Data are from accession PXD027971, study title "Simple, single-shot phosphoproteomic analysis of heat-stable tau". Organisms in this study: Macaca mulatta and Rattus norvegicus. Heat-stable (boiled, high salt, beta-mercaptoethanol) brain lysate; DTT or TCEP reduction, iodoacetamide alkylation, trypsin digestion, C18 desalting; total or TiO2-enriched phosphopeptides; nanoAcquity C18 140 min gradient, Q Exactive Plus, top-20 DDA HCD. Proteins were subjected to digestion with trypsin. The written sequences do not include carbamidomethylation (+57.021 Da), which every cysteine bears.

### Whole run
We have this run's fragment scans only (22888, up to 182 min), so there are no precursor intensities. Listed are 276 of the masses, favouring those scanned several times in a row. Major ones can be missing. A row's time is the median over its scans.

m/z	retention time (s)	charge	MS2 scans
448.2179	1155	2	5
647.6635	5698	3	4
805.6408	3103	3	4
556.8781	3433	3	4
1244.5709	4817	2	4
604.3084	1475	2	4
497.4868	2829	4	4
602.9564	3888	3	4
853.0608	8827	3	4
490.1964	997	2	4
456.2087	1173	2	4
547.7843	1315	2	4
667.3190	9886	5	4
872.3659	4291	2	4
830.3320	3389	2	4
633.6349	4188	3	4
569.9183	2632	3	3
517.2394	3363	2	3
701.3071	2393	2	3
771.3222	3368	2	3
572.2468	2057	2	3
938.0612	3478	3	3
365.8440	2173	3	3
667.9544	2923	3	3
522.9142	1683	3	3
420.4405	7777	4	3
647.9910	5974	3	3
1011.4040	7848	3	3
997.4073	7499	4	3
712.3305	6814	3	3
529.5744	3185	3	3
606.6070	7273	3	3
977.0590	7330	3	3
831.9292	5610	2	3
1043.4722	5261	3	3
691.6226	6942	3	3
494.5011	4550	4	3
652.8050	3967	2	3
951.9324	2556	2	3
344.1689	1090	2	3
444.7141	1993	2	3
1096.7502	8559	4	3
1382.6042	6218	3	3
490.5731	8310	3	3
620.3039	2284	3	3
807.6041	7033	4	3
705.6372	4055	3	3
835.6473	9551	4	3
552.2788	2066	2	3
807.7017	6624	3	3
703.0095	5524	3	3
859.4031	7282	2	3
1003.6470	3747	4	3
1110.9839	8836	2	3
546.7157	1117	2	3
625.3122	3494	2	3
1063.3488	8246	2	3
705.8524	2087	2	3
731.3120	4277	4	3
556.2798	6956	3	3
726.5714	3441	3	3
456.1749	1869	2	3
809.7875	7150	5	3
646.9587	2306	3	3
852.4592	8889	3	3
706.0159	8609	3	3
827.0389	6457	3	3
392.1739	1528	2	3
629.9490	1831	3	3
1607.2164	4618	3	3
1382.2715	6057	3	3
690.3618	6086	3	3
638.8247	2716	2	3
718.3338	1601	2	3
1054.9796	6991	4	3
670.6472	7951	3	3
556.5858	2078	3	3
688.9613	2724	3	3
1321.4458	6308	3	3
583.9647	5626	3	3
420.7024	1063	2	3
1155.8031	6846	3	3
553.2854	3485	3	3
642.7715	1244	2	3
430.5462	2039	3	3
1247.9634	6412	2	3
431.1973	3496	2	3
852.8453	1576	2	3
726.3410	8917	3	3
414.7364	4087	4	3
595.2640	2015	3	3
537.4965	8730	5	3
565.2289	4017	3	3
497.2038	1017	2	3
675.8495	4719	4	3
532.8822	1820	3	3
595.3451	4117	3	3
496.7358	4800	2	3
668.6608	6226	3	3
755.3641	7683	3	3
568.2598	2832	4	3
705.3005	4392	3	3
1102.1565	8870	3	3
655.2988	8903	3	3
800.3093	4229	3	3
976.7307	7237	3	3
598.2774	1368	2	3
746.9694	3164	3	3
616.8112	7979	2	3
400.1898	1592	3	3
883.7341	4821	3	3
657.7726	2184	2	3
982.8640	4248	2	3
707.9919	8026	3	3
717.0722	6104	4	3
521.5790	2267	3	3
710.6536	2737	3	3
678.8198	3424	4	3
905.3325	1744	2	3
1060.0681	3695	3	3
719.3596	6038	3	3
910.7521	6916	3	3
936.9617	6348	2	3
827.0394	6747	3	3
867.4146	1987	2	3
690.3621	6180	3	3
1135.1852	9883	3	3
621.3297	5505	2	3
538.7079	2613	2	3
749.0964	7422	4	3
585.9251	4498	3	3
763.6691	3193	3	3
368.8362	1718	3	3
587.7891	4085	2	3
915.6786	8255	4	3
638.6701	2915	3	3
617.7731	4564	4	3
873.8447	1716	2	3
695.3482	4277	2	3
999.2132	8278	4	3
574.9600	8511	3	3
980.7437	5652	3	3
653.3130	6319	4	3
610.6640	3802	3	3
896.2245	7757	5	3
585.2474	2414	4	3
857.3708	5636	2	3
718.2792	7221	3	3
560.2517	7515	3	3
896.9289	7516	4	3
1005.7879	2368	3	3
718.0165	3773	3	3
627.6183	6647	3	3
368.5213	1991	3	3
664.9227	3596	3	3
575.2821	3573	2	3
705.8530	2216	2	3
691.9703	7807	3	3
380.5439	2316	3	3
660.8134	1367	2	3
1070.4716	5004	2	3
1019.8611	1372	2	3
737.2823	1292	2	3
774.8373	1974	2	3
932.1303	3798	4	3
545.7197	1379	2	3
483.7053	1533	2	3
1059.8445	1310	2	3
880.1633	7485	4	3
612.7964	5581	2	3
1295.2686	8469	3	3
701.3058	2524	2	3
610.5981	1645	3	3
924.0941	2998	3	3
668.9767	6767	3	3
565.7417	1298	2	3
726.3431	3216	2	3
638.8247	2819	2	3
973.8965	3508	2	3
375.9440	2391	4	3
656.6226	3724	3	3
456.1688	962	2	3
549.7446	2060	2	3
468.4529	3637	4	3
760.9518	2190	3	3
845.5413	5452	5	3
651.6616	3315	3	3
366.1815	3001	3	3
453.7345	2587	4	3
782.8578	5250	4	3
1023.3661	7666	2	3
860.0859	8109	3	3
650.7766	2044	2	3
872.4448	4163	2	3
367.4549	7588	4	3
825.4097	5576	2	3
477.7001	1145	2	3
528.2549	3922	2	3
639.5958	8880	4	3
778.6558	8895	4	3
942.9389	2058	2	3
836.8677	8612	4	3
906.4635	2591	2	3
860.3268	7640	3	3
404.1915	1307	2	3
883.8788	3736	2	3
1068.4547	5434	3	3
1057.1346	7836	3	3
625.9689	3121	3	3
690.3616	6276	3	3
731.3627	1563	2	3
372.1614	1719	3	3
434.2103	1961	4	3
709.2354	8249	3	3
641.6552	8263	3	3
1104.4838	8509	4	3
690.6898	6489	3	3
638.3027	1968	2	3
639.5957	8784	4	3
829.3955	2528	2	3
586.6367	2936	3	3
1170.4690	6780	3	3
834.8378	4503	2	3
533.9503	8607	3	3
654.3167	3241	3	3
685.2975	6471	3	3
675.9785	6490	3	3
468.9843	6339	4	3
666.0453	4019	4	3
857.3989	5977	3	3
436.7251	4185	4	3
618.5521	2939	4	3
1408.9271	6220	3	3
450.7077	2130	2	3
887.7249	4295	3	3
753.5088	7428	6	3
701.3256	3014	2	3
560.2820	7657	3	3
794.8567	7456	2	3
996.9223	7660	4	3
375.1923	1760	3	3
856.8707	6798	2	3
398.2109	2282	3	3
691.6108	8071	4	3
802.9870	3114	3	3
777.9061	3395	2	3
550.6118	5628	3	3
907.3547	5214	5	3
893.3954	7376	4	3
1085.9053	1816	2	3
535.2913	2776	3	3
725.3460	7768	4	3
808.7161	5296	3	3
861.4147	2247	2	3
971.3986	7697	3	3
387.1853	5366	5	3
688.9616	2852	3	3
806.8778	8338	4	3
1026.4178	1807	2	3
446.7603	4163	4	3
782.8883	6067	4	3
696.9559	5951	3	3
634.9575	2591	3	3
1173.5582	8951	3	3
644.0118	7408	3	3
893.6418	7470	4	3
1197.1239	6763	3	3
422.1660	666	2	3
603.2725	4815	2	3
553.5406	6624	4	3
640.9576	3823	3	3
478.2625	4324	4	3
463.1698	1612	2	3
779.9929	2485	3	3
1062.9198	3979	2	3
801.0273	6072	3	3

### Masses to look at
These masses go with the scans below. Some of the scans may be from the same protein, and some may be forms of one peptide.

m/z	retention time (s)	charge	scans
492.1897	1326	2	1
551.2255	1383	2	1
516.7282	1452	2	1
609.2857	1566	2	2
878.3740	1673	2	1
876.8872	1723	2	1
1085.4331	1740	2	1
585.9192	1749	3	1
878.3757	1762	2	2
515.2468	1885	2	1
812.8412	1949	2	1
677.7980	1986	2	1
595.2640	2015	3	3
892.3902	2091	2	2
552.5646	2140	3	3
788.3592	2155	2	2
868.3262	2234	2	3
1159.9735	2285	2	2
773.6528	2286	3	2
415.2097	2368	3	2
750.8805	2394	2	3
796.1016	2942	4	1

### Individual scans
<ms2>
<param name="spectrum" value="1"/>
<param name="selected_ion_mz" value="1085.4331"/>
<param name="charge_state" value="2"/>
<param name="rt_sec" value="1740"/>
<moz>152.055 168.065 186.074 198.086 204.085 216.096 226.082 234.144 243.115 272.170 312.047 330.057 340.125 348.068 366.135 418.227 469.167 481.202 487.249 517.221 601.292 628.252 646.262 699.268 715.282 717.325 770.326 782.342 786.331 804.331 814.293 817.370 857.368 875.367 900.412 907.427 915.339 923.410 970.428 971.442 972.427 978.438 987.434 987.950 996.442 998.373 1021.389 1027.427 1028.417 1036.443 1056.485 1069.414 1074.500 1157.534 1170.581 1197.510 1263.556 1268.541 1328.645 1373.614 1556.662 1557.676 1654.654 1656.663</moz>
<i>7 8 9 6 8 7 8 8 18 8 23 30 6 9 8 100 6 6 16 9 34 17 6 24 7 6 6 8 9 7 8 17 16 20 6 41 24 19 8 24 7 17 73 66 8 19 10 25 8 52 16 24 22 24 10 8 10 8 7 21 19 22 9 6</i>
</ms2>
Explained peaks:
mz,ion
234.144,y2+ +SK
418.227,y4+ +PS
699.268,y6+ +NS(ph)
814.293,y7+ +D
915.339,y8+ +T
1021.389,y19++
216.096,b3+ +AGS
517.221,b6+ +AET
646.262,b7+ +E
804.331,b9+ +SA
875.367,b10+ +A
1074.500,b12+ +KA
487.249,y5-H3PO4+
601.292,y6-H3PO4+
817.370,y8-H3PO4+
998.373,y9-H3PO4+
1069.414,y10-H3PO4+
1197.510,y11-H3PO4+
1268.541,y12-H3PO4+
198.086,b3-H2O+
715.282,b8-H2O+
1056.485,b12-H2O+
1157.534,b13-H3PO4+
1373.614,b15-H3PO4+
1654.654,b17-H3PO4+
1036.443,parent-H3PO4++
Interpretation: AGSAETESAAKAT(ph)TDNS(ph)PSSK, fairly high, 85% / AGSAETESAAKATT(ph)DNS(ph)PSSK, very low, 15%
The peaks do not settle the modification site.
Source protein: Neuromodulin (Gap43, P07936, Rattus norvegicus)

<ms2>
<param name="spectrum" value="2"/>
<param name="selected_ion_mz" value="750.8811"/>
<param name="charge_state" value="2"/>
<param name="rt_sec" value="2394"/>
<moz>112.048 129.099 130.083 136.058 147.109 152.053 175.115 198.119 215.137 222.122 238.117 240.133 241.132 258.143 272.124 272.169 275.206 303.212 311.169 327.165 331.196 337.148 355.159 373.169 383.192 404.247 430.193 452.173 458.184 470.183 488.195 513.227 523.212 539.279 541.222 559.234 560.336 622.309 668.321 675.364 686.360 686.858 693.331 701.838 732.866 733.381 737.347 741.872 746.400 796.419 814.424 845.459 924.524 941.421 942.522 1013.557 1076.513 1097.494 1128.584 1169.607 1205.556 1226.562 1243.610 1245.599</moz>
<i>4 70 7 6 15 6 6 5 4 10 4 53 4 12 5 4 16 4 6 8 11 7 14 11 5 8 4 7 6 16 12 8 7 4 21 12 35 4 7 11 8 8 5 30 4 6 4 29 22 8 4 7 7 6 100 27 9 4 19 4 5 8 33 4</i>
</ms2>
Explained peaks:
mz,ion
275.206,y2+ +KK
404.247,y3+ +E
560.336,y5+ +GV
675.364,y6+ +D
746.400,y7+ +A
845.459,y8+ +V
942.522,y9+ +P
1013.557,y10+ +A
1128.584,y11+ +D
1243.610,y12+ +D
622.309,y12++
686.360,y13++ +K
258.143,b2+ +EK
373.169,b3+ +D
488.195,b4+ +D
559.234,b5+ +A
941.421,b9+
1097.494,b11+ +GV
240.133,b2-H2O+
355.159,b3-H2O+
470.183,b4-H2O+
541.222,b5-H2O+
737.347,b7-H2O+
741.872,parent-H2O++
272.124,DGV internal
383.192,DAPV internal
430.193,KDDA internal
539.279,PVADGV internal
686.858,y13++ M+1
Interpretation: EKDDAPVADGVEKK, high, 99%
Source protein: Neuromodulin (Gap43, P07936, Rattus norvegicus)

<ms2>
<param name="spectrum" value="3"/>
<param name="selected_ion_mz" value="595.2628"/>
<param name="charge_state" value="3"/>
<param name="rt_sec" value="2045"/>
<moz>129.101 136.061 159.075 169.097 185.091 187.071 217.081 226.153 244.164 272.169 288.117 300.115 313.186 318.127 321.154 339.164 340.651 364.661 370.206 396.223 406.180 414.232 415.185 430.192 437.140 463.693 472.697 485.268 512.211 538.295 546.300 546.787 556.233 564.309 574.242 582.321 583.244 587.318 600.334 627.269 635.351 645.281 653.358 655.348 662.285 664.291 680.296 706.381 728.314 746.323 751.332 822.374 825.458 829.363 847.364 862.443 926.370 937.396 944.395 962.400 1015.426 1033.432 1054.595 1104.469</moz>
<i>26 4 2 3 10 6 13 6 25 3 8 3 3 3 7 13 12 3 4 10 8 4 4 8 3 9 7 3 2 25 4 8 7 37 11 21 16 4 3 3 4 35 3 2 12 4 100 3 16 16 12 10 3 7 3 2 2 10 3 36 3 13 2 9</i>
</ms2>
Explained peaks:
mz,ion
244.164,y2+ +PK
512.211,y4+ +TS(ph)
583.244,y5+ +A
680.296,y6+ +P
340.651,y6++
751.332,y7+ +A
822.374,y8+ +A
937.396,y9+ +D
430.192,b4+
574.242,b6+ +GS
645.281,b7+ +A
746.323,b8+ +T
847.364,b9+ +T
962.400,b10+ +D
1033.432,b11+ +A
1104.469,b12+ +A
129.101,y1-H2O+
226.153,y2-H2O+
313.186,y3-H3PO4+
414.232,y4-H3PO4+
485.268,y5-H3PO4+
582.321,y6-H3PO4+
662.285,y6-H2O+
653.358,y7-H3PO4+
556.233,b6-H2O+
627.269,b7-H2O+
728.314,b8-H2O+
364.661,b8-H2O++
829.363,b9-H2O+
415.185,b9-H2O++
944.395,b10-H2O+
472.697,b10-H2O++
1015.426,b11-H2O+
159.075,SA internal
169.097,AP internal
187.071,EG internal
217.081,TD internal
288.117,TDA internal
300.115,TTD-H2O internal
318.127,TTD internal
437.140,PATS(ph) internal
Interpretation: KEGDGSATTDAAPATS(ph)PK, fairly high, 95%
Source protein: Neuromodulin (Gap43, P07936, Rattus norvegicus)

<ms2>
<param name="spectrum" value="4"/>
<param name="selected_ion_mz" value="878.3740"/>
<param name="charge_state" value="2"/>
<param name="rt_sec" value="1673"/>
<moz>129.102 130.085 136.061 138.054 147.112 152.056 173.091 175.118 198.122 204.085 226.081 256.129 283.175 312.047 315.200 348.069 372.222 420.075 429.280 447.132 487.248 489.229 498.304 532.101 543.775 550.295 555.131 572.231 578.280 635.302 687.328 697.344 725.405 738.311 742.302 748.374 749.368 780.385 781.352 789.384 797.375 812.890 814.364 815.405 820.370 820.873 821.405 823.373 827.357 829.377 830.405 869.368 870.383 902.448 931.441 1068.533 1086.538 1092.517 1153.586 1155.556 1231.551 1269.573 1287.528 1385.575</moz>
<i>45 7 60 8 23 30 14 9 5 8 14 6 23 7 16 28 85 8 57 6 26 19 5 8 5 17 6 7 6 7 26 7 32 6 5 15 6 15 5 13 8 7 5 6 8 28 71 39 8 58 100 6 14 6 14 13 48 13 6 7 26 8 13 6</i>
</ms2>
Explained peaks:
mz,ion
147.112,y1+ +K
315.200,y3+ +PA
372.222,y4+ +G
487.248,y5+ +D
687.328,y7+ +AE
902.448,y9+ +SK
1086.538,y11+ +PS
543.775,y11++
173.091,b2+ +AT
129.102,y1-H2O+
130.085,y1-NH3+
1068.533,y11-H2O+
1155.556,y12-H3PO4+
578.280,y12-H3PO4++
635.302,y13-H3PO4++
256.129,b3-H2O+
572.231,b6-H3PO4+
829.377,parent-H3PO4++
869.368,parent-H2O++
Interpretation: ATTDNS(ph)PSSKAEDGPAK, high, 99%
Source protein: Neuromodulin (Gap43, P07936, Rattus norvegicus)

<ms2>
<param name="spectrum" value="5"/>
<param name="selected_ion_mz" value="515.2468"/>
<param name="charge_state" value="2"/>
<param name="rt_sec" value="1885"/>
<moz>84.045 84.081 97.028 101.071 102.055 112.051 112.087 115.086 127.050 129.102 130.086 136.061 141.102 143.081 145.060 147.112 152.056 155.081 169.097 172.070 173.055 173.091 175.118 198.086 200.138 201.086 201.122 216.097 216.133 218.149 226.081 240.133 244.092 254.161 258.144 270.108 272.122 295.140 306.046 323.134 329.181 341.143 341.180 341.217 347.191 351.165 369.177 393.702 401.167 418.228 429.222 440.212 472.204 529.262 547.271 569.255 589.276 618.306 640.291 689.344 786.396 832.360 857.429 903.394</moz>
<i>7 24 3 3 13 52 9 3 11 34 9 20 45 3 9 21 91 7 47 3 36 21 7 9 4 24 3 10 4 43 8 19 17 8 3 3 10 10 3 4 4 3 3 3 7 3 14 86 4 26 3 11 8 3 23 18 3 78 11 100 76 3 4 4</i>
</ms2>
Explained peaks:
mz,ion
147.112,y1+ +K
218.149,y2+ +A
347.191,y3+ +E
418.228,y4+ +A
547.271,y5+ +E
618.306,y6+ +A
689.344,y7+ +A
786.396,y8+ +P
393.702,y8++
857.429,y9+ +A
429.222,y9++
173.055,b2+ +GD
244.092,b3+ +A
341.143,b4+ +P
129.102,y1-H2O+
130.086,y1-NH3+
200.138,y2-H2O+
201.122,y2-NH3+
329.181,y3-H2O+
529.262,y5-H2O+
226.081,b3-H2O+
323.134,b4-H2O+
145.060,a2+
216.097,a3+
115.086,AA-CO internal
141.102,AP-CO internal
143.081,AA internal
169.097,AP internal
173.091,AE-CO internal
201.086,AE internal
240.133,APA internal
272.122,AAE internal
369.177,PAAE internal
401.167,AEAE internal
440.212,PAAEA internal
569.255,PAAEAE internal
84.045,E-H2O immonium
84.081,K-NH3 immonium
102.055,E immonium
Interpretation: GDAPAAEAEAK, high, 99%
Source protein: Neuromodulin (Gap43, P07936, Rattus norvegicus)

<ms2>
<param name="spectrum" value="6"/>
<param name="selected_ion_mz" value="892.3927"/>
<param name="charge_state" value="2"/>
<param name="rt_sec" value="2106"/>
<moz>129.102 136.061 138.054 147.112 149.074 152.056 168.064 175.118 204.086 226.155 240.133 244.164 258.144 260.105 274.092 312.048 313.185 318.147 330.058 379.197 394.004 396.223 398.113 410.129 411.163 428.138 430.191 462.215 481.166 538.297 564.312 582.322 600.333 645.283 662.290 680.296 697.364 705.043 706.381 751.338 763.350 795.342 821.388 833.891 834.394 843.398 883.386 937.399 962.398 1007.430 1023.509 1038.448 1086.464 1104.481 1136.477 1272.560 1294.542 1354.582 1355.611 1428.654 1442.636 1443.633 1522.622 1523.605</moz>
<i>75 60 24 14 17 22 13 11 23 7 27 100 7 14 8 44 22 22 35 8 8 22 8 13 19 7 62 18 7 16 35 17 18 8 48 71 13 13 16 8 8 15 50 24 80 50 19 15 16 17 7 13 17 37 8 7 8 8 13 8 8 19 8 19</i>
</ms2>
Same neutral mass as scan 3, in a different charge state. Shared peaks include that scan's b4+, b7+, b10+, b12+, y2+, y6+, y7+ and y9+.
Explained peaks:
mz,ion
147.112,y1+ +K
244.164,y2+ +P
411.163,y3+ +S(ph)
680.296,y6+ +PAT
751.338,y7+ +A
937.399,y9+ +DA
1038.448,y10+ +T
1354.582,y14+
258.144,b2+ +KE
430.191,b4+ +GD
645.283,b7+ +GSA
962.398,b10+ +TTD
1104.481,b12+ +AA
1272.560,b14+ +PA
129.102,y1-H2O+
226.155,y2-H2O+
313.185,y3-H3PO4+
582.322,y6-H3PO4+
662.290,y6-H2O+
1428.654,y16-H3PO4+
240.133,b2-H2O+
1086.464,b12-H2O+
1355.611,b15-H2O+
1442.636,b16-H3PO4+
843.398,parent-H3PO4++
883.386,parent-H2O++
Interpretation: KEGDGSATTDAAPATS(ph)PK, high, 99%
Source protein: Neuromodulin (Gap43, P07936, Rattus norvegicus)

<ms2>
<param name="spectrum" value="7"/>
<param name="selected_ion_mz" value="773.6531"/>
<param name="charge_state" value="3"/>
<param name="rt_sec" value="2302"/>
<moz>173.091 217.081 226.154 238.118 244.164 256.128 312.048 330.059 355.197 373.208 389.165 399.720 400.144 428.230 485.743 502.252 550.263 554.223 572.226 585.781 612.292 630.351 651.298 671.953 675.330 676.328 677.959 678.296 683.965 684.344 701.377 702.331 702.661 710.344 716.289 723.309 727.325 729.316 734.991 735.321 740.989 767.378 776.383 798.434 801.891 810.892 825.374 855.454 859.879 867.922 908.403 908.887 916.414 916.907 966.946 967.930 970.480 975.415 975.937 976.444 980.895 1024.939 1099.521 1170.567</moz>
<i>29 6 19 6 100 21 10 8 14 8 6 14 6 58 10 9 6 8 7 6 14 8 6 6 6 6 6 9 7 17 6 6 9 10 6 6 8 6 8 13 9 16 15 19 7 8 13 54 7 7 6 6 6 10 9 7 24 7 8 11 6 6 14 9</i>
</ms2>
Explained peaks:
mz,ion
244.164,y2+ +PK
373.208,y3+ +E
502.252,y4+ +E
630.351,y5+ +K
701.377,y6+ +A
798.434,y7+ +P
399.720,y7++
855.454,y8+ +G
428.230,y8++
970.480,y9+ +D
485.743,y9++
1099.521,y10+ +E
550.263,y10++
1170.567,y11+ +A
585.781,y11++
825.374,y15++
716.289,y19+++
173.091,b2+ +AT
389.165,b4+ +TD
226.154,y2-H2O+
355.197,y3-H2O+
684.344,y6-NH3+
776.383,y15-H3PO4++
859.879,y16-H3PO4++
916.907,y17-H3PO4++
1024.939,y19-H3PO4++
256.128,b3-H2O+
572.226,b6-H3PO4+
740.989,parent-H3PO4+++
217.081,TD internal
Interpretation: ATTDNS(ph)PSS(ph)KAEDGPAKEEPK, fairly high, 85% / ATTDNS(ph)PS(ph)SKAEDGPAKEEPK, very low, 10%
The peaks do not settle the modification site.
Source protein: Neuromodulin (Gap43, P07936, Rattus norvegicus)

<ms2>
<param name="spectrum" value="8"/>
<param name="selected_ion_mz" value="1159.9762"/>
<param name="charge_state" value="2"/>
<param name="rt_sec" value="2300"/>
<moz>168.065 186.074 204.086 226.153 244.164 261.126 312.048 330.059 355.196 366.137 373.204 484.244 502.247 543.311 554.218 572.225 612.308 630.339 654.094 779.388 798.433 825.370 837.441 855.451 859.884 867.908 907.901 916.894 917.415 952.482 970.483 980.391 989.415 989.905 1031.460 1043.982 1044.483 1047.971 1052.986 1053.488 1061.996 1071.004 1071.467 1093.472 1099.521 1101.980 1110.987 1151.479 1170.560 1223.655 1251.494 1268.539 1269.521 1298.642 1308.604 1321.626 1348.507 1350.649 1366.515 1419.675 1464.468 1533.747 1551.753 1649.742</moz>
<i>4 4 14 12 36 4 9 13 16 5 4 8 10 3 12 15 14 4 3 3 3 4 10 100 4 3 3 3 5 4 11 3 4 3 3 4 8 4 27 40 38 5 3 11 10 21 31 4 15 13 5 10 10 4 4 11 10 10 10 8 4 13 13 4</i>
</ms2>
Explained peaks:
mz,ion
244.164,y2+ +PK
373.204,y3+ +E
502.247,y4+ +E
630.339,y5+ +K
798.433,y7+ +PA
855.451,y8+ +G
970.483,y9+ +D
1099.521,y10+ +E
1170.560,y11+ +A
1298.642,y12+ +K
1649.742,y15+ +PSS(ph)
825.370,y15++
1464.468,b13+
226.153,y2-H2O+
355.196,y3-H2O+
484.244,y4-H2O+
837.441,y8-H2O+
952.482,y9-H2O+
1551.753,y15-H3PO4+
859.884,y16-H3PO4++
916.894,y17-H3PO4++
572.225,b6-H3PO4+
1251.494,b12-H3PO4+
1366.515,b13-H3PO4+
989.415,b19-H3PO4++
1110.987,parent-H3PO4++
Interpretation: ATTDNS(ph)PSS(ph)KAEDGPAKEEPK, low, 50% / ATTDNS(ph)PS(ph)SKAEDGPAKEEPK, low, 45%
The peaks do not settle the modification site.
Source protein: Neuromodulin (Gap43, P07936, Rattus norvegicus)

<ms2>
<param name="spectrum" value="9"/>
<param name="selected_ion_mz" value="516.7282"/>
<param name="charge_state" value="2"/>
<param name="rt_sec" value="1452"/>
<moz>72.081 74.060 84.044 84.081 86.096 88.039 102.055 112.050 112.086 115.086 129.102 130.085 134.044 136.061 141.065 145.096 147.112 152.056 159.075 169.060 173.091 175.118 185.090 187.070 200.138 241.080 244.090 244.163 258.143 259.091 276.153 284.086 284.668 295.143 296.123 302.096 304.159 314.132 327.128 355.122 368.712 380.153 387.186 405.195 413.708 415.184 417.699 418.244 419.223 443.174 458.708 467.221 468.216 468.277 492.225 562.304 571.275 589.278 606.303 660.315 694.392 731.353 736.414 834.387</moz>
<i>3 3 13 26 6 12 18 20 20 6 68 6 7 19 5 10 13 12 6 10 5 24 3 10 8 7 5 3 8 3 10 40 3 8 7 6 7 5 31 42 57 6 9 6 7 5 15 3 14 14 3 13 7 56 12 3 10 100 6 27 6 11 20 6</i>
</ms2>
Explained peaks:
mz,ion
147.112,y1+ +K
276.153,y2+ +E
405.195,y3+ +E
492.225,y4+ +S
589.278,y5+ +P
295.143,y5++
660.315,y6+ +A
731.353,y7+ +A
187.070,b2+ +EG
302.096,b3+ +D
129.102,y1-H2O+
130.085,y1-NH3+
258.143,y2-H2O+
387.186,y3-H2O+
415.184,y8-NH3++
169.060,b2-H2O+
284.086,b3-H2O+
355.122,b4-H2O+
102.055,a1+
159.075,a2+
244.090,GDA internal
296.123,PSE-H2O internal
314.132,PSE internal
443.174,PSEE internal
84.044,E-H2O immonium
84.081,K-NH3 immonium
88.039,D immonium
Interpretation: EGDAAPSEEK, high, 99%
Source protein: Neuromodulin (Gap43, P07936, Rattus norvegicus)

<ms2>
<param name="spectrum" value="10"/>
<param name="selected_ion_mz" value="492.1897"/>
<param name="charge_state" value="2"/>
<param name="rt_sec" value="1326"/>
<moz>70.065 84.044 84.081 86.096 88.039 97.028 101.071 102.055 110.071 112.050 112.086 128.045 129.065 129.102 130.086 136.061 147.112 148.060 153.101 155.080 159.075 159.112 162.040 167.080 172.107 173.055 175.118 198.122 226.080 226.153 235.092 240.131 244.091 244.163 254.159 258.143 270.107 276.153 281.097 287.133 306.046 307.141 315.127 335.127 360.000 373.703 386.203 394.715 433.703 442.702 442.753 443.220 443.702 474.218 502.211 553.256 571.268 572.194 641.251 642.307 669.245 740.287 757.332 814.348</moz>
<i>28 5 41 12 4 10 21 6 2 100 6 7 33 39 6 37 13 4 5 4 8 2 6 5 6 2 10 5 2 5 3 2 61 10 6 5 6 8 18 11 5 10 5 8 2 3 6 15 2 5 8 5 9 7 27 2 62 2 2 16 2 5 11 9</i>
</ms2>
Explained peaks:
mz,ion
147.112,y1+ +K
276.153,y2+ +E
572.194,y4+ +S(ph)E
669.245,y5+ +P
335.127,y5++
740.287,y6+ +A
129.065,b2+ +AG
244.091,b3+ +D
315.127,b4+ +A
129.102,y1-H2O+
130.086,y1-NH3+
258.143,y2-H2O+
474.218,y4-H3PO4+
571.268,y5-H3PO4+
642.307,y6-H3PO4+
757.332,y7-H3PO4+
814.348,y8-H3PO4+
226.080,b3-H2O+
101.071,a2+
287.133,a4+
70.065,P immonium
84.044,E-H2O immonium
84.081,K-NH3 immonium
88.039,D immonium
102.055,E immonium
Interpretation: AGDAPS(ph)EEK, high, 99%
Source protein: Neuromodulin (Gap43, P07936, Rattus norvegicus)

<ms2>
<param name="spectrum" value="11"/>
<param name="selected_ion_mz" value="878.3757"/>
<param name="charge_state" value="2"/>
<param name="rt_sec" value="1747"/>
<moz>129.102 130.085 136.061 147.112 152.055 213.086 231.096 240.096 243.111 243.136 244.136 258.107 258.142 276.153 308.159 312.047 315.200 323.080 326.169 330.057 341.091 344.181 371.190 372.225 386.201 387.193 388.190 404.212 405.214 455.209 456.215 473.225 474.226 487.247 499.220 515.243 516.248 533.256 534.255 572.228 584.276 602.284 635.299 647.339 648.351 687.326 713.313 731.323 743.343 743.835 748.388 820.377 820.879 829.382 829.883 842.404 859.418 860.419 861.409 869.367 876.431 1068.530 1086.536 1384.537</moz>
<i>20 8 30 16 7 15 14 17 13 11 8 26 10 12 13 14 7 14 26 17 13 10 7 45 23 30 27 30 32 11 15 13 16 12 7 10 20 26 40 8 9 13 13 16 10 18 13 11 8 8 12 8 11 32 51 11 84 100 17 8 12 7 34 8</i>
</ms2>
Same precursor as scan 4. Recurring here: scan 4's y1+, y3+, y4+, y5+, y7+ and y11+.
Explained peaks:
mz,ion
147.112,y1+ +K
315.200,y3+ +PA
372.225,y4+ +G
487.247,y5+ +D
687.326,y7+ +AE
1086.536,y11+
1384.537,b13+
129.102,y1-H2O+
130.085,y1-NH3+
1068.530,y11-H2O+
635.299,y13-H3PO4++
743.343,y15-H3PO4++
572.228,b6-H3PO4+
829.382,parent-H3PO4++
869.367,parent-H2O++
829.883,parent-H3PO4++ M+1
Interpretation: ATTDNS(ph)PSSKAEDGPAK, high, 98%
Source protein: Neuromodulin (Gap43, P07936, Rattus norvegicus)

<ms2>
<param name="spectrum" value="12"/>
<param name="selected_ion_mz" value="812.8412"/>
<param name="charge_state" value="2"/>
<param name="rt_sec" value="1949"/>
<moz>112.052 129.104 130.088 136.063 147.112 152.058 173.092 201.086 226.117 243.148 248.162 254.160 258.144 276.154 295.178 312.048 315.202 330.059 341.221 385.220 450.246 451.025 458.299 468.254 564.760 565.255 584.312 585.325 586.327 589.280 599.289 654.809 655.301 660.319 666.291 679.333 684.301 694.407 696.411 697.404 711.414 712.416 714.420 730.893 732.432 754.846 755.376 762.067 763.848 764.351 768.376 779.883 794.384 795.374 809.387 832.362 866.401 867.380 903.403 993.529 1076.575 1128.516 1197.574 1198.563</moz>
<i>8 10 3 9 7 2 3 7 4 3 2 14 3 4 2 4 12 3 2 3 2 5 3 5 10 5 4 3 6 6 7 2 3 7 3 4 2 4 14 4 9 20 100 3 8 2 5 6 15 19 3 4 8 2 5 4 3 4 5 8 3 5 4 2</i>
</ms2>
Explained peaks:
mz,ion
147.112,y1+ +K
276.154,y2+ +E
589.280,y5+ +PSE
660.319,y6+ +A
832.362,y8+ +GD
903.403,y9+ +A
201.086,b2+ +AE
130.088,y1-NH3+
258.144,y2-H2O+
1197.574,y12-H3PO4+
599.289,y12-H3PO4++
867.380,b9-H3PO4+
173.092,a2+
763.848,parent-H3PO4++
764.351,parent-H3PO4++ M+1
Interpretation: AEEPS(ph)KAGDAPSEEK, high, 99%
Source protein: Neuromodulin (Gap43, P07936, Rattus norvegicus)

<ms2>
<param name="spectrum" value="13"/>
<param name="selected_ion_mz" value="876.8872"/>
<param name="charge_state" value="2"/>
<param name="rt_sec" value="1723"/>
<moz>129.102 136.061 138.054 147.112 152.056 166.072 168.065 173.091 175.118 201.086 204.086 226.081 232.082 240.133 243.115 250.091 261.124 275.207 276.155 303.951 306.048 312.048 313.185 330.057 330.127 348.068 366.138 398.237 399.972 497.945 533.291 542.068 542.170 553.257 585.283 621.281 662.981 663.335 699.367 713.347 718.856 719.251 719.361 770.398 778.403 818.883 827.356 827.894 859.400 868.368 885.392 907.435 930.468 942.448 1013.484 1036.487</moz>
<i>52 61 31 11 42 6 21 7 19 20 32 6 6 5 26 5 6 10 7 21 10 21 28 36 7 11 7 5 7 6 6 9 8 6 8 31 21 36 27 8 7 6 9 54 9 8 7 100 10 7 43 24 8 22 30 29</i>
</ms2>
Explained peaks:
mz,ion
147.112,y1+ +K
275.207,y2+ +K
533.291,y4+ +EE
201.086,b2+ +AE
330.127,b3+ +E
713.347,b7+
885.392,b9+ +GD
129.102,y1-H2O+
699.367,y6-H3PO4+
770.398,y7-H3PO4+
942.448,y9-H3PO4+
1013.484,y10-H3PO4+
663.335,y13-H3PO4++
173.091,a2+
827.894,parent-H3PO4++
313.185,PSK internal
Interpretation: AEEPSKAGDAPS(ph)EEKK, high, 99%
Source protein: Neuromodulin (Gap43, P07936, Rattus norvegicus)

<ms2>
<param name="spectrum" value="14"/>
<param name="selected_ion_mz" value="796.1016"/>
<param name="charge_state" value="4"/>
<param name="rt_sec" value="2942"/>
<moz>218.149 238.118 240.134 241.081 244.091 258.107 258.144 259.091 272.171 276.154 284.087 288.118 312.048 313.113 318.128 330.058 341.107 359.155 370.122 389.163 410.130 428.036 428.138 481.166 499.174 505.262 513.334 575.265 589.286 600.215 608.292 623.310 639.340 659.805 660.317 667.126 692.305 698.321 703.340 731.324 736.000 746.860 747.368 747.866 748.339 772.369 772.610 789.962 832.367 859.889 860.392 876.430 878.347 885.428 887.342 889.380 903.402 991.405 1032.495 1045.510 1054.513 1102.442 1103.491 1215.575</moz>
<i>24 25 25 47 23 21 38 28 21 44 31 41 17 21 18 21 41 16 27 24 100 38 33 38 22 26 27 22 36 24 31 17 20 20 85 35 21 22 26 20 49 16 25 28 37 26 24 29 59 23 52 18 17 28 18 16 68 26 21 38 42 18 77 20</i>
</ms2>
Compared with scan 12, the neutral mass is about 1556.71 Da heavier. Recurring here: that scan's y2+, y5+, y6+, y8+ and y9+.
Explained peaks:
mz,ion
276.154,y2+ +EK
589.286,y5+ +PSE
660.317,y6+ +A
832.367,y8+ +GD
903.402,y9+ +A
1215.575,y12+ +PSK
608.292,y12++
885.428,y17++
1103.491,y21++
736.000,y21+++
258.144,y2-H2O+
876.430,y17-H2O++
1054.513,y21-H3PO4++
284.087,b3-H2O+
341.107,b4-H2O+
428.138,b5-H2O+
499.174,b6-H2O+
887.342,b10-H2O+
240.134,AAP internal
244.091,AGD internal
258.107,DAA internal
288.118,TDA internal
318.128,TTD internal
359.155,TDAA internal
389.163,ATTD internal
Interpretation: EGDGSATTDAAPATS(ph)PKAEEPSKAGDAPSEEK, medium, 80% / EGDGSATTDAAPAT(ph)SPKAEEPSKAGDAPSEEK, very low, 10%
The peaks do not settle the modification site.
Source protein: Neuromodulin (Gap43, P07936, Rattus norvegicus)

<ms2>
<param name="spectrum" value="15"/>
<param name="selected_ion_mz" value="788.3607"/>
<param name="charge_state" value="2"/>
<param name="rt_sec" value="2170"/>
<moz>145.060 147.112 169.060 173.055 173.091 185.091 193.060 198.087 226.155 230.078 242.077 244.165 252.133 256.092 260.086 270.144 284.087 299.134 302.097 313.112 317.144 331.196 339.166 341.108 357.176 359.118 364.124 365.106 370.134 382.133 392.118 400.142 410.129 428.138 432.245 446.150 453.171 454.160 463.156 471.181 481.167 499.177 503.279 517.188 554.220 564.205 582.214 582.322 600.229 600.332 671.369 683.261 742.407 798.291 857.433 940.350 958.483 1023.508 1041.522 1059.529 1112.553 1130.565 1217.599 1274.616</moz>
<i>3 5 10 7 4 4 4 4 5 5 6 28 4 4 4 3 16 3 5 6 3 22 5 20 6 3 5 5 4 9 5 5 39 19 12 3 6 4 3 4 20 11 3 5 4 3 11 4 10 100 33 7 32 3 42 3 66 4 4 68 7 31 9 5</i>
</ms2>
Explained peaks:
mz,ion
147.112,y1+ +K
244.165,y2+ +P
331.196,y3+ +S
432.245,y4+ +T
503.279,y5+ +A
600.332,y6+ +P
671.369,y7+ +A
742.407,y8+ +A
857.433,y9+ +D
958.483,y10+ +T
1059.529,y11+ +T
1130.565,y12+ +A
1217.599,y13+ +S
1274.616,y14+ +G
302.097,b3+ +EGD
359.118,b4+ +G
446.150,b5+ +S
517.188,b6+ +A
226.155,y2-H2O+
582.322,y6-H2O+
1041.522,y11-H2O+
1112.553,y12-H2O+
169.060,b2-H2O+
284.087,b3-H2O+
341.108,b4-H2O+
428.138,b5-H2O+
499.177,b6-H2O+
600.229,b7-H2O+
145.060,GS internal
173.055,GD internal
173.091,AT internal
185.091,SP internal
230.078,GDG internal
242.077,DGS-H2O internal
252.133,PAT-H2O internal
260.086,DGS internal
270.144,PAT internal
317.144,GSAT internal
357.176,PATS internal
Interpretation: EGDGSATTDAAPATSPK, high, 99%
Source protein: Neuromodulin (Gap43, P07936, Rattus norvegicus)

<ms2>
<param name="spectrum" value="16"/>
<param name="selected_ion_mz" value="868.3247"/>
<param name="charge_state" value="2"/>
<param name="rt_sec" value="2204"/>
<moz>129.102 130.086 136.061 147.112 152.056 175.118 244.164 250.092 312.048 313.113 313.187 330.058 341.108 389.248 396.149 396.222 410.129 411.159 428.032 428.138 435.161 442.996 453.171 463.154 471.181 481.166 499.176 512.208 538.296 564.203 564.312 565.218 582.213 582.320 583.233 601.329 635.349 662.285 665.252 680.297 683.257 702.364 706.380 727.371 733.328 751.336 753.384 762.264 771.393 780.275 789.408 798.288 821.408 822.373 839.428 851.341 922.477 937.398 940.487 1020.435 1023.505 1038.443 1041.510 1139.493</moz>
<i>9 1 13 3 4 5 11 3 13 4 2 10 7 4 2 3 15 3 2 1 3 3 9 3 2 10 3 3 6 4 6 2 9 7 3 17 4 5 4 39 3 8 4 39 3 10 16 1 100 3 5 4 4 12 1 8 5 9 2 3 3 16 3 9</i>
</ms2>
Relative to scan 3, this peptide measures about 48.13 Da lighter. Recurring here: scan 3's y2+, y4+, y6+, y7+, y8+ and y9+.
Explained peaks:
mz,ion
147.112,y1+ +K
244.164,y2+ +P
411.159,y3+ +S(ph)
512.208,y4+ +T
680.297,y6+ +PA
751.336,y7+ +A
822.373,y8+ +A
937.398,y9+ +D
1038.443,y10+ +T
1139.493,y11+ +T
129.102,y1-H2O+
130.086,y1-NH3+
313.187,y3-H3PO4+
582.320,y6-H3PO4+
662.285,y6-H2O+
733.328,y7-H2O+
839.428,y9-H3PO4+
1020.435,y10-H2O+
1041.510,y11-H3PO4+
341.108,b4-H2O+
428.138,b5-H3PO4+
499.176,b6-H3PO4+
Interpretation: EGDGS(ph)ATTDAAPATS(ph)PK, high, 98%
Source protein: Neuromodulin (Gap43, P07936, Rattus norvegicus)

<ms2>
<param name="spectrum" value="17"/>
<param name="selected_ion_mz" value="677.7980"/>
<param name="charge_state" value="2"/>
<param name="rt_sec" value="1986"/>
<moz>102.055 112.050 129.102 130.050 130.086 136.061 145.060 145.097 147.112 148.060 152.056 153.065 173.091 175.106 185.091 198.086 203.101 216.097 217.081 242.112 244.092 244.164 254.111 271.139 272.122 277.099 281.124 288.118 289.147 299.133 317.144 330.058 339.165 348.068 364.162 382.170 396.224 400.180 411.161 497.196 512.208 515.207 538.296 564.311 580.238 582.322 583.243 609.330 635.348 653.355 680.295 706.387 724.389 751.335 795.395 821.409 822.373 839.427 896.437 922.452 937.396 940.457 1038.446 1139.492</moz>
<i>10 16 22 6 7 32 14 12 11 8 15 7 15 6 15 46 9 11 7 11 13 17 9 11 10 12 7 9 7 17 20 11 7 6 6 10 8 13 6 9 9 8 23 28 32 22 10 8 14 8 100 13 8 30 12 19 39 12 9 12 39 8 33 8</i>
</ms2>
Against scan 16, this peptide measures about 381.05 Da lighter. Recurring here: that scan's y3+, y4+, y6+, y7+, y8+, y9+, y10+ and y11+.
Explained peaks:
mz,ion
147.112,y1+ +K
244.164,y2+ +P
411.161,y3+ +S(ph)
512.208,y4+ +T
583.243,y5+ +A
680.295,y6+ +P
751.335,y7+ +A
822.373,y8+ +A
937.396,y9+ +D
1038.446,y10+ +T
1139.492,y11+ +T
145.060,b2+ +GS
216.097,b3+ +A
317.144,b4+ +T
129.102,y1-H2O+
130.086,y1-NH3+
582.322,y6-H3PO4+
653.355,y7-H3PO4+
724.389,y8-H3PO4+
839.427,y9-H3PO4+
198.086,b3-H2O+
299.133,b4-H2O+
400.180,b5-H2O+
515.207,b6-H2O+
289.147,a4+
145.097,AT-CO internal
173.091,AT internal
175.106,TT-CO internal
185.091,TT-H2O internal
203.101,TT internal
217.081,TD internal
288.118,TDA internal
Interpretation: GSATTDAAPATS(ph)PK, fairly high, 95%
Source protein: Neuromodulin (Gap43, P07936, Rattus norvegicus)

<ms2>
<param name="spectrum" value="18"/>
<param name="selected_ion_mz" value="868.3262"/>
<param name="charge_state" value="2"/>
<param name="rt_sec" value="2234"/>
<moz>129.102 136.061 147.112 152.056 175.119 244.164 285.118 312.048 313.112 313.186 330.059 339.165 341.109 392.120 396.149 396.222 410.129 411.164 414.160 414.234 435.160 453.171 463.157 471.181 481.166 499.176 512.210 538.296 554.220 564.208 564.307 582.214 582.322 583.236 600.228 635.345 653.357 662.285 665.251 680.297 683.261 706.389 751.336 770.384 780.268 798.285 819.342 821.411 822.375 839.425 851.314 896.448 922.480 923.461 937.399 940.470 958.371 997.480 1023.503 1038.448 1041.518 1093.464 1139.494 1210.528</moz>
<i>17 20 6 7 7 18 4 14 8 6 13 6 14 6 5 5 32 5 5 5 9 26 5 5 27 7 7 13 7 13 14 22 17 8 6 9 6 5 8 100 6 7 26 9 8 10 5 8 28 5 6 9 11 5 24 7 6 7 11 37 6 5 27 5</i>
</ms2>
The same precursor as scan 16. The peaks in common include scan 16's y3+, y4+, y6+, y7+, y8+, y9+, y10+ and y11+.
Explained peaks:
mz,ion
147.112,y1+ +K
244.164,y2+ +P
411.164,y3+ +S(ph)
512.210,y4+ +T
680.297,y6+ +PA
751.336,y7+ +A
822.375,y8+ +A
937.399,y9+ +D
1038.448,y10+ +T
1139.494,y11+ +T
1210.528,y12+ +A
129.102,y1-H2O+
313.186,y3-H3PO4+
414.234,y4-H3PO4+
582.322,y6-H3PO4+
662.285,y6-H2O+
653.357,y7-H3PO4+
839.425,y9-H3PO4+
940.470,y10-H3PO4+
1041.518,y11-H3PO4+
341.109,b4-H2O+
499.176,b6-H3PO4+
600.228,b7-H3PO4+
958.371,b11-H3PO4+
819.342,parent-H3PO4++
Interpretation: EGDGS(ph)ATTDAAPATS(ph)PK, high, 99%
Source protein: Neuromodulin (Gap43, P07936, Rattus norvegicus)

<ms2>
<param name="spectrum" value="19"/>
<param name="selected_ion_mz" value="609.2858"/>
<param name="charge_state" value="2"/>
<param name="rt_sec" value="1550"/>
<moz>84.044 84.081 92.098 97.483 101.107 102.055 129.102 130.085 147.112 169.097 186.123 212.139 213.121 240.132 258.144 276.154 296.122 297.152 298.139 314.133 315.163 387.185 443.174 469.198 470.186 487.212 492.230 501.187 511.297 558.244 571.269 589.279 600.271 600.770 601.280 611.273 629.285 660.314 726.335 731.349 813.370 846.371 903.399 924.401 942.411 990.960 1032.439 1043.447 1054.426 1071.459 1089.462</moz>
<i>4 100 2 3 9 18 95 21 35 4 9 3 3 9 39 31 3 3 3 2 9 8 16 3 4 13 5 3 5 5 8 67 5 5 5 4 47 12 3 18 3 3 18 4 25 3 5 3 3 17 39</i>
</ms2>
Against scan 9, this peptide measures about 185.12 Da heavier. The peaks in common include that scan's y1+, y2+, y4+, y5+, y6+ and y7+. Shifted by that mass: that scan's b3+ to 487.212 (b5+ here).
Explained peaks:
mz,ion
147.112,y1+ +K
276.154,y2+ +E
492.230,y4+ +SE
589.279,y5+ +P
660.314,y6+ +A
731.349,y7+ +A
846.371,y8+ +D
903.399,y9+ +G
1032.439,y10+ +E
1089.462,y11+ +G
186.123,b2+ +KG
315.163,b3+ +E
487.212,b5+ +GD
558.244,b6+ +A
629.285,b7+ +A
726.335,b8+ +P
813.370,b9+ +S
942.411,b10+ +E
1071.459,b11+ +E
129.102,y1-H2O+
130.085,y1-NH3+
258.144,y2-H2O+
387.185,y3-H2O+
571.269,y5-H2O+
169.097,b2-NH3+
297.152,b3-H2O+
298.139,b3-NH3+
469.198,b5-H2O+
470.186,b5-NH3+
611.273,b7-H2O+
924.401,b10-H2O+
1054.426,b11-NH3+
101.107,a1+
600.271,parent-H2O++
600.770,parent-NH3++
240.132,AAP internal
296.122,PSE-H2O internal
314.133,PSE internal
443.174,PSEE internal
84.044,E-H2O immonium
84.081,K-NH3 immonium
102.055,E immonium
Interpretation: KGEGDAAPSEEK, high, 99%
Source protein: Neuromodulin (Gap43, P07936, Rattus norvegicus)

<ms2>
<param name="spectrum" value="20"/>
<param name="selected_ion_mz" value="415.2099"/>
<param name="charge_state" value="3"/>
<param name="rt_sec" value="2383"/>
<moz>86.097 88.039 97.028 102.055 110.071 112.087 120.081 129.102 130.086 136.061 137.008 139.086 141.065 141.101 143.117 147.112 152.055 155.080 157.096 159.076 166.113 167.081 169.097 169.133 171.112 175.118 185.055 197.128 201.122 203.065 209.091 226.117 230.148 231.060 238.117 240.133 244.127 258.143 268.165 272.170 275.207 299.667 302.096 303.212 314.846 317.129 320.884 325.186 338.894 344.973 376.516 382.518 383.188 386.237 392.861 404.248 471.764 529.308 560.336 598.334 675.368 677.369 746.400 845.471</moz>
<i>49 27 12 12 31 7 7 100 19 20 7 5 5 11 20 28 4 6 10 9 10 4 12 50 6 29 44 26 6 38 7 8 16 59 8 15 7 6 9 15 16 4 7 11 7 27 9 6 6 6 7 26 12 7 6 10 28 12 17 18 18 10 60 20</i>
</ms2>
Relative to scan 2, this peptide measures about 257.14 Da lighter. The peaks in common include scan 2's y2+, y3+, y5+, y6+, y7+ and y8+. Shifted by that mass: that scan's b4+ to 231.060 (b2+ here), b5+ to 302.096 (b3+ here).
Explained peaks:
mz,ion
147.112,y1+ +K
275.207,y2+ +K
404.248,y3+ +E
560.336,y5+ +GV
675.368,y6+ +D
746.400,y7+ +A
845.471,y8+ +V
471.764,y9++ +P
314.846,y9+++
231.060,b2+ +DD
302.096,b3+ +A
129.102,y1-H2O+
130.086,y1-NH3+
386.237,y3-H2O+
88.039,a1+
203.065,a2+
268.165,APV internal
383.188,DAPV internal
102.055,E immonium
Interpretation: DDAPVADGVEKK, high, 99%
Source protein: Neuromodulin (Gap43, P07936, Rattus norvegicus)

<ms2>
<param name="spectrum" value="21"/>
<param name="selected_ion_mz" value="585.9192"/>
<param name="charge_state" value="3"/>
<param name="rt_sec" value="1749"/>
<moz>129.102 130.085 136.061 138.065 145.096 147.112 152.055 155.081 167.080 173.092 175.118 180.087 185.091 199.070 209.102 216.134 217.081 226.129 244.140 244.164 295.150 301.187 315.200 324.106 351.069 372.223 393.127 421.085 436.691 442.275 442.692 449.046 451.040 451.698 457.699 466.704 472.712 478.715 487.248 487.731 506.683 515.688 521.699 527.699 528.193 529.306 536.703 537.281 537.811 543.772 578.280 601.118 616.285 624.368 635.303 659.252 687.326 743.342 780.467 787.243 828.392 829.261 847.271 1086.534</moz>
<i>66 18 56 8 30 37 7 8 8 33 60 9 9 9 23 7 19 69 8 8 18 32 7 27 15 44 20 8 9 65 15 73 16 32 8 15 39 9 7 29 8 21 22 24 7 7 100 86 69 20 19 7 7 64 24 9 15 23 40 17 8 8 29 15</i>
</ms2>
The same neutral mass as scan 11, in a different charge state and at about the same time. Shared peaks include that scan's y1+, y3+, y4+, y5+, y7+ and y11+.
Explained peaks:
mz,ion
147.112,y1+ +K
315.200,y3+ +PA
372.223,y4+ +G
487.248,y5+ +D
616.285,y6+ +E
687.326,y7+ +A
1086.534,y11+
543.772,y11++
173.092,b2+ +AT
129.102,y1-H2O+
130.085,y1-NH3+
578.280,y12-H3PO4++
635.303,y13-H3PO4++
743.342,y15-H3PO4++
155.081,b2-H2O+
145.096,a2+
Interpretation: ATTDNS(ph)PSSKAEDGPAK, high, 99%
Source protein: Neuromodulin (Gap43, P07936, Rattus norvegicus)

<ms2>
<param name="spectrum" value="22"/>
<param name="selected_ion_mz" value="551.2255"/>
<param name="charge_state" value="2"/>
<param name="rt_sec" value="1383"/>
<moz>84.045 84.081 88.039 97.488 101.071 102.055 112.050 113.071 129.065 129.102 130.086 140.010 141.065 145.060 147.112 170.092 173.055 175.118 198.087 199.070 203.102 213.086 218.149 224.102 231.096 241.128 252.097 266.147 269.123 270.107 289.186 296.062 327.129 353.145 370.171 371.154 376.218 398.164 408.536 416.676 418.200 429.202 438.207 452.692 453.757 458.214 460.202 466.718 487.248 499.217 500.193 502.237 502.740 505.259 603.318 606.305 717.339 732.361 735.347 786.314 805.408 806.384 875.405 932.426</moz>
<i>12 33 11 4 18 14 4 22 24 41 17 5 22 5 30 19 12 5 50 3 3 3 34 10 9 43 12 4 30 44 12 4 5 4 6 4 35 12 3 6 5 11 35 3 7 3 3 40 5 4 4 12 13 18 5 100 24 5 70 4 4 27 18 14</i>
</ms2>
Explained peaks:
mz,ion
147.112,y1+ +K
218.149,y2+ +A
289.186,y3+ +A
376.218,y4+ +S
505.259,y5+ +E
606.305,y6+ +T
735.347,y7+ +E
806.384,y8+ +A
129.065,b2+ +AG
296.062,b3+ +S(ph)
129.102,y1-H2O+
130.086,y1-NH3+
487.248,y5-H2O+
717.339,y7-H2O+
875.405,y9-H3PO4+
438.207,y9-H3PO4++
932.426,y10-H3PO4+
466.718,y10-H3PO4++
198.087,b3-H3PO4+
269.123,b4-H3PO4+
398.164,b5-H3PO4+
499.217,b6-H3PO4+
101.071,a2+
502.237,parent-H3PO4++
203.102,ET-CO internal
213.086,ET-H2O internal
231.096,ET internal
84.045,E-H2O immonium
84.081,K-NH3 immonium
102.055,E immonium
502.740,parent-H3PO4++ M+1
Interpretation: AGS(ph)AETESAAK, high, 99%
Source protein: Neuromodulin (Gap43, P07936, Rattus norvegicus)

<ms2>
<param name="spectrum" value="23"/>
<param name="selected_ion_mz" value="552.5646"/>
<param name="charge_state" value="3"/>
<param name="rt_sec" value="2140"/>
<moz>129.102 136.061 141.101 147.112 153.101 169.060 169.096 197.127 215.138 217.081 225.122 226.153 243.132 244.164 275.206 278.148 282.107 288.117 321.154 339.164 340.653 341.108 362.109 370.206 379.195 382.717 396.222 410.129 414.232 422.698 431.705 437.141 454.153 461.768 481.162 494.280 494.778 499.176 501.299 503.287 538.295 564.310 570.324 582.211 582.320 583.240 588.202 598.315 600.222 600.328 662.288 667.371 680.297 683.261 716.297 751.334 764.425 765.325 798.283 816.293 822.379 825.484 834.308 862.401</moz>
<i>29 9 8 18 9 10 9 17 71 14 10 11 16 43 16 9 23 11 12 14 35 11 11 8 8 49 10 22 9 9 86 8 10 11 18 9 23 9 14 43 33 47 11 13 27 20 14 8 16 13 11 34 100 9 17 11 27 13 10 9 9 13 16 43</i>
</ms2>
Compared with scan 16, this peptide measures about 79.96 Da lighter. Recurring here: that scan's y1+, y2+, y6+, y7+ and y8+.
Explained peaks:
mz,ion
147.112,y1+ +K
244.164,y2+ +P
583.240,y5+ +ATS(ph)
680.297,y6+ +P
340.653,y6++
751.334,y7+ +A
822.379,y8+ +A
834.308,b9+
129.102,y1-H2O+
226.153,y2-H2O+
414.232,y4-H3PO4+
582.320,y6-H3PO4+
662.288,y6-H2O+
169.060,b2-H2O+
341.108,b4-H2O+
499.176,b6-H2O+
600.222,b7-H2O+
816.293,b9-H2O+
288.117,TDA internal
437.141,PATS(ph) internal
Interpretation: EGDGSATTDAAPATS(ph)PK, fairly high, 85% / EGDGSATTDAAPAT(ph)SPK, very low, 5%
The peaks do not settle the modification site.
Source protein: Neuromodulin (Gap43, P07936, Rattus norvegicus)

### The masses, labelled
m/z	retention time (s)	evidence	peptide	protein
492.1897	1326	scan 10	AGDAPS(ph)EEK	Gap43
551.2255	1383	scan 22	AGS(ph)AETESAAK	Gap43
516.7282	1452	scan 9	EGDAAPSEEK	Gap43
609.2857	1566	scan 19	KGEGDAAPSEEK	Gap43
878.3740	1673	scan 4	ATTDNS(ph)PSSKAEDGPAK	Gap43
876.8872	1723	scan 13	AEEPSKAGDAPS(ph)EEKK	Gap43
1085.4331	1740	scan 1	AGSAETESAAKAT(ph)TDNS(ph)PSSK (site uncertain)	Gap43
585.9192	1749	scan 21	ATTDNS(ph)PSSKAEDGPAK	Gap43
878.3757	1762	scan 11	ATTDNS(ph)PSSKAEDGPAK	Gap43
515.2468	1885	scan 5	GDAPAAEAEAK	Gap43
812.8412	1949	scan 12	AEEPS(ph)KAGDAPSEEK	Gap43
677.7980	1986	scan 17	GSATTDAAPATS(ph)PK	Gap43
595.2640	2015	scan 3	KEGDGSATTDAAPATS(ph)PK	Gap43
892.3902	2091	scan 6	KEGDGSATTDAAPATS(ph)PK	Gap43
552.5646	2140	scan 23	EGDGSATTDAAPATS(ph)PK (site uncertain)	Gap43
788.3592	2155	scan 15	EGDGSATTDAAPATSPK	Gap43
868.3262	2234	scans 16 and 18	EGDGS(ph)ATTDAAPATS(ph)PK	Gap43
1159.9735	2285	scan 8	ATTDNS(ph)PSS(ph)KAEDGPAKEEPK (site uncertain)	Gap43
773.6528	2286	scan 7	ATTDNS(ph)PSS(ph)KAEDGPAKEEPK (site uncertain)	Gap43
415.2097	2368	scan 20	DDAPVADGVEKK	Gap43
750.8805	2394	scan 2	EKDDAPVADGVEKK	Gap43
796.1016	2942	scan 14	EGDGSATTDAAPATS(ph)PKAEEPSKAGDAPSEEK (site uncertain)	Gap43

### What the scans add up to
- Scans 1, 2, 3, 4, 5, 6, 7, 8, 9, 10, 11, 12, 13, 14, 15, 16, 17, 18, 19, 20, 21, 22 and 23: 16 peptides of Neuromodulin (Gap43, P07936, Rattus norvegicus). These scans cover residues 57-157 of its 226 residues.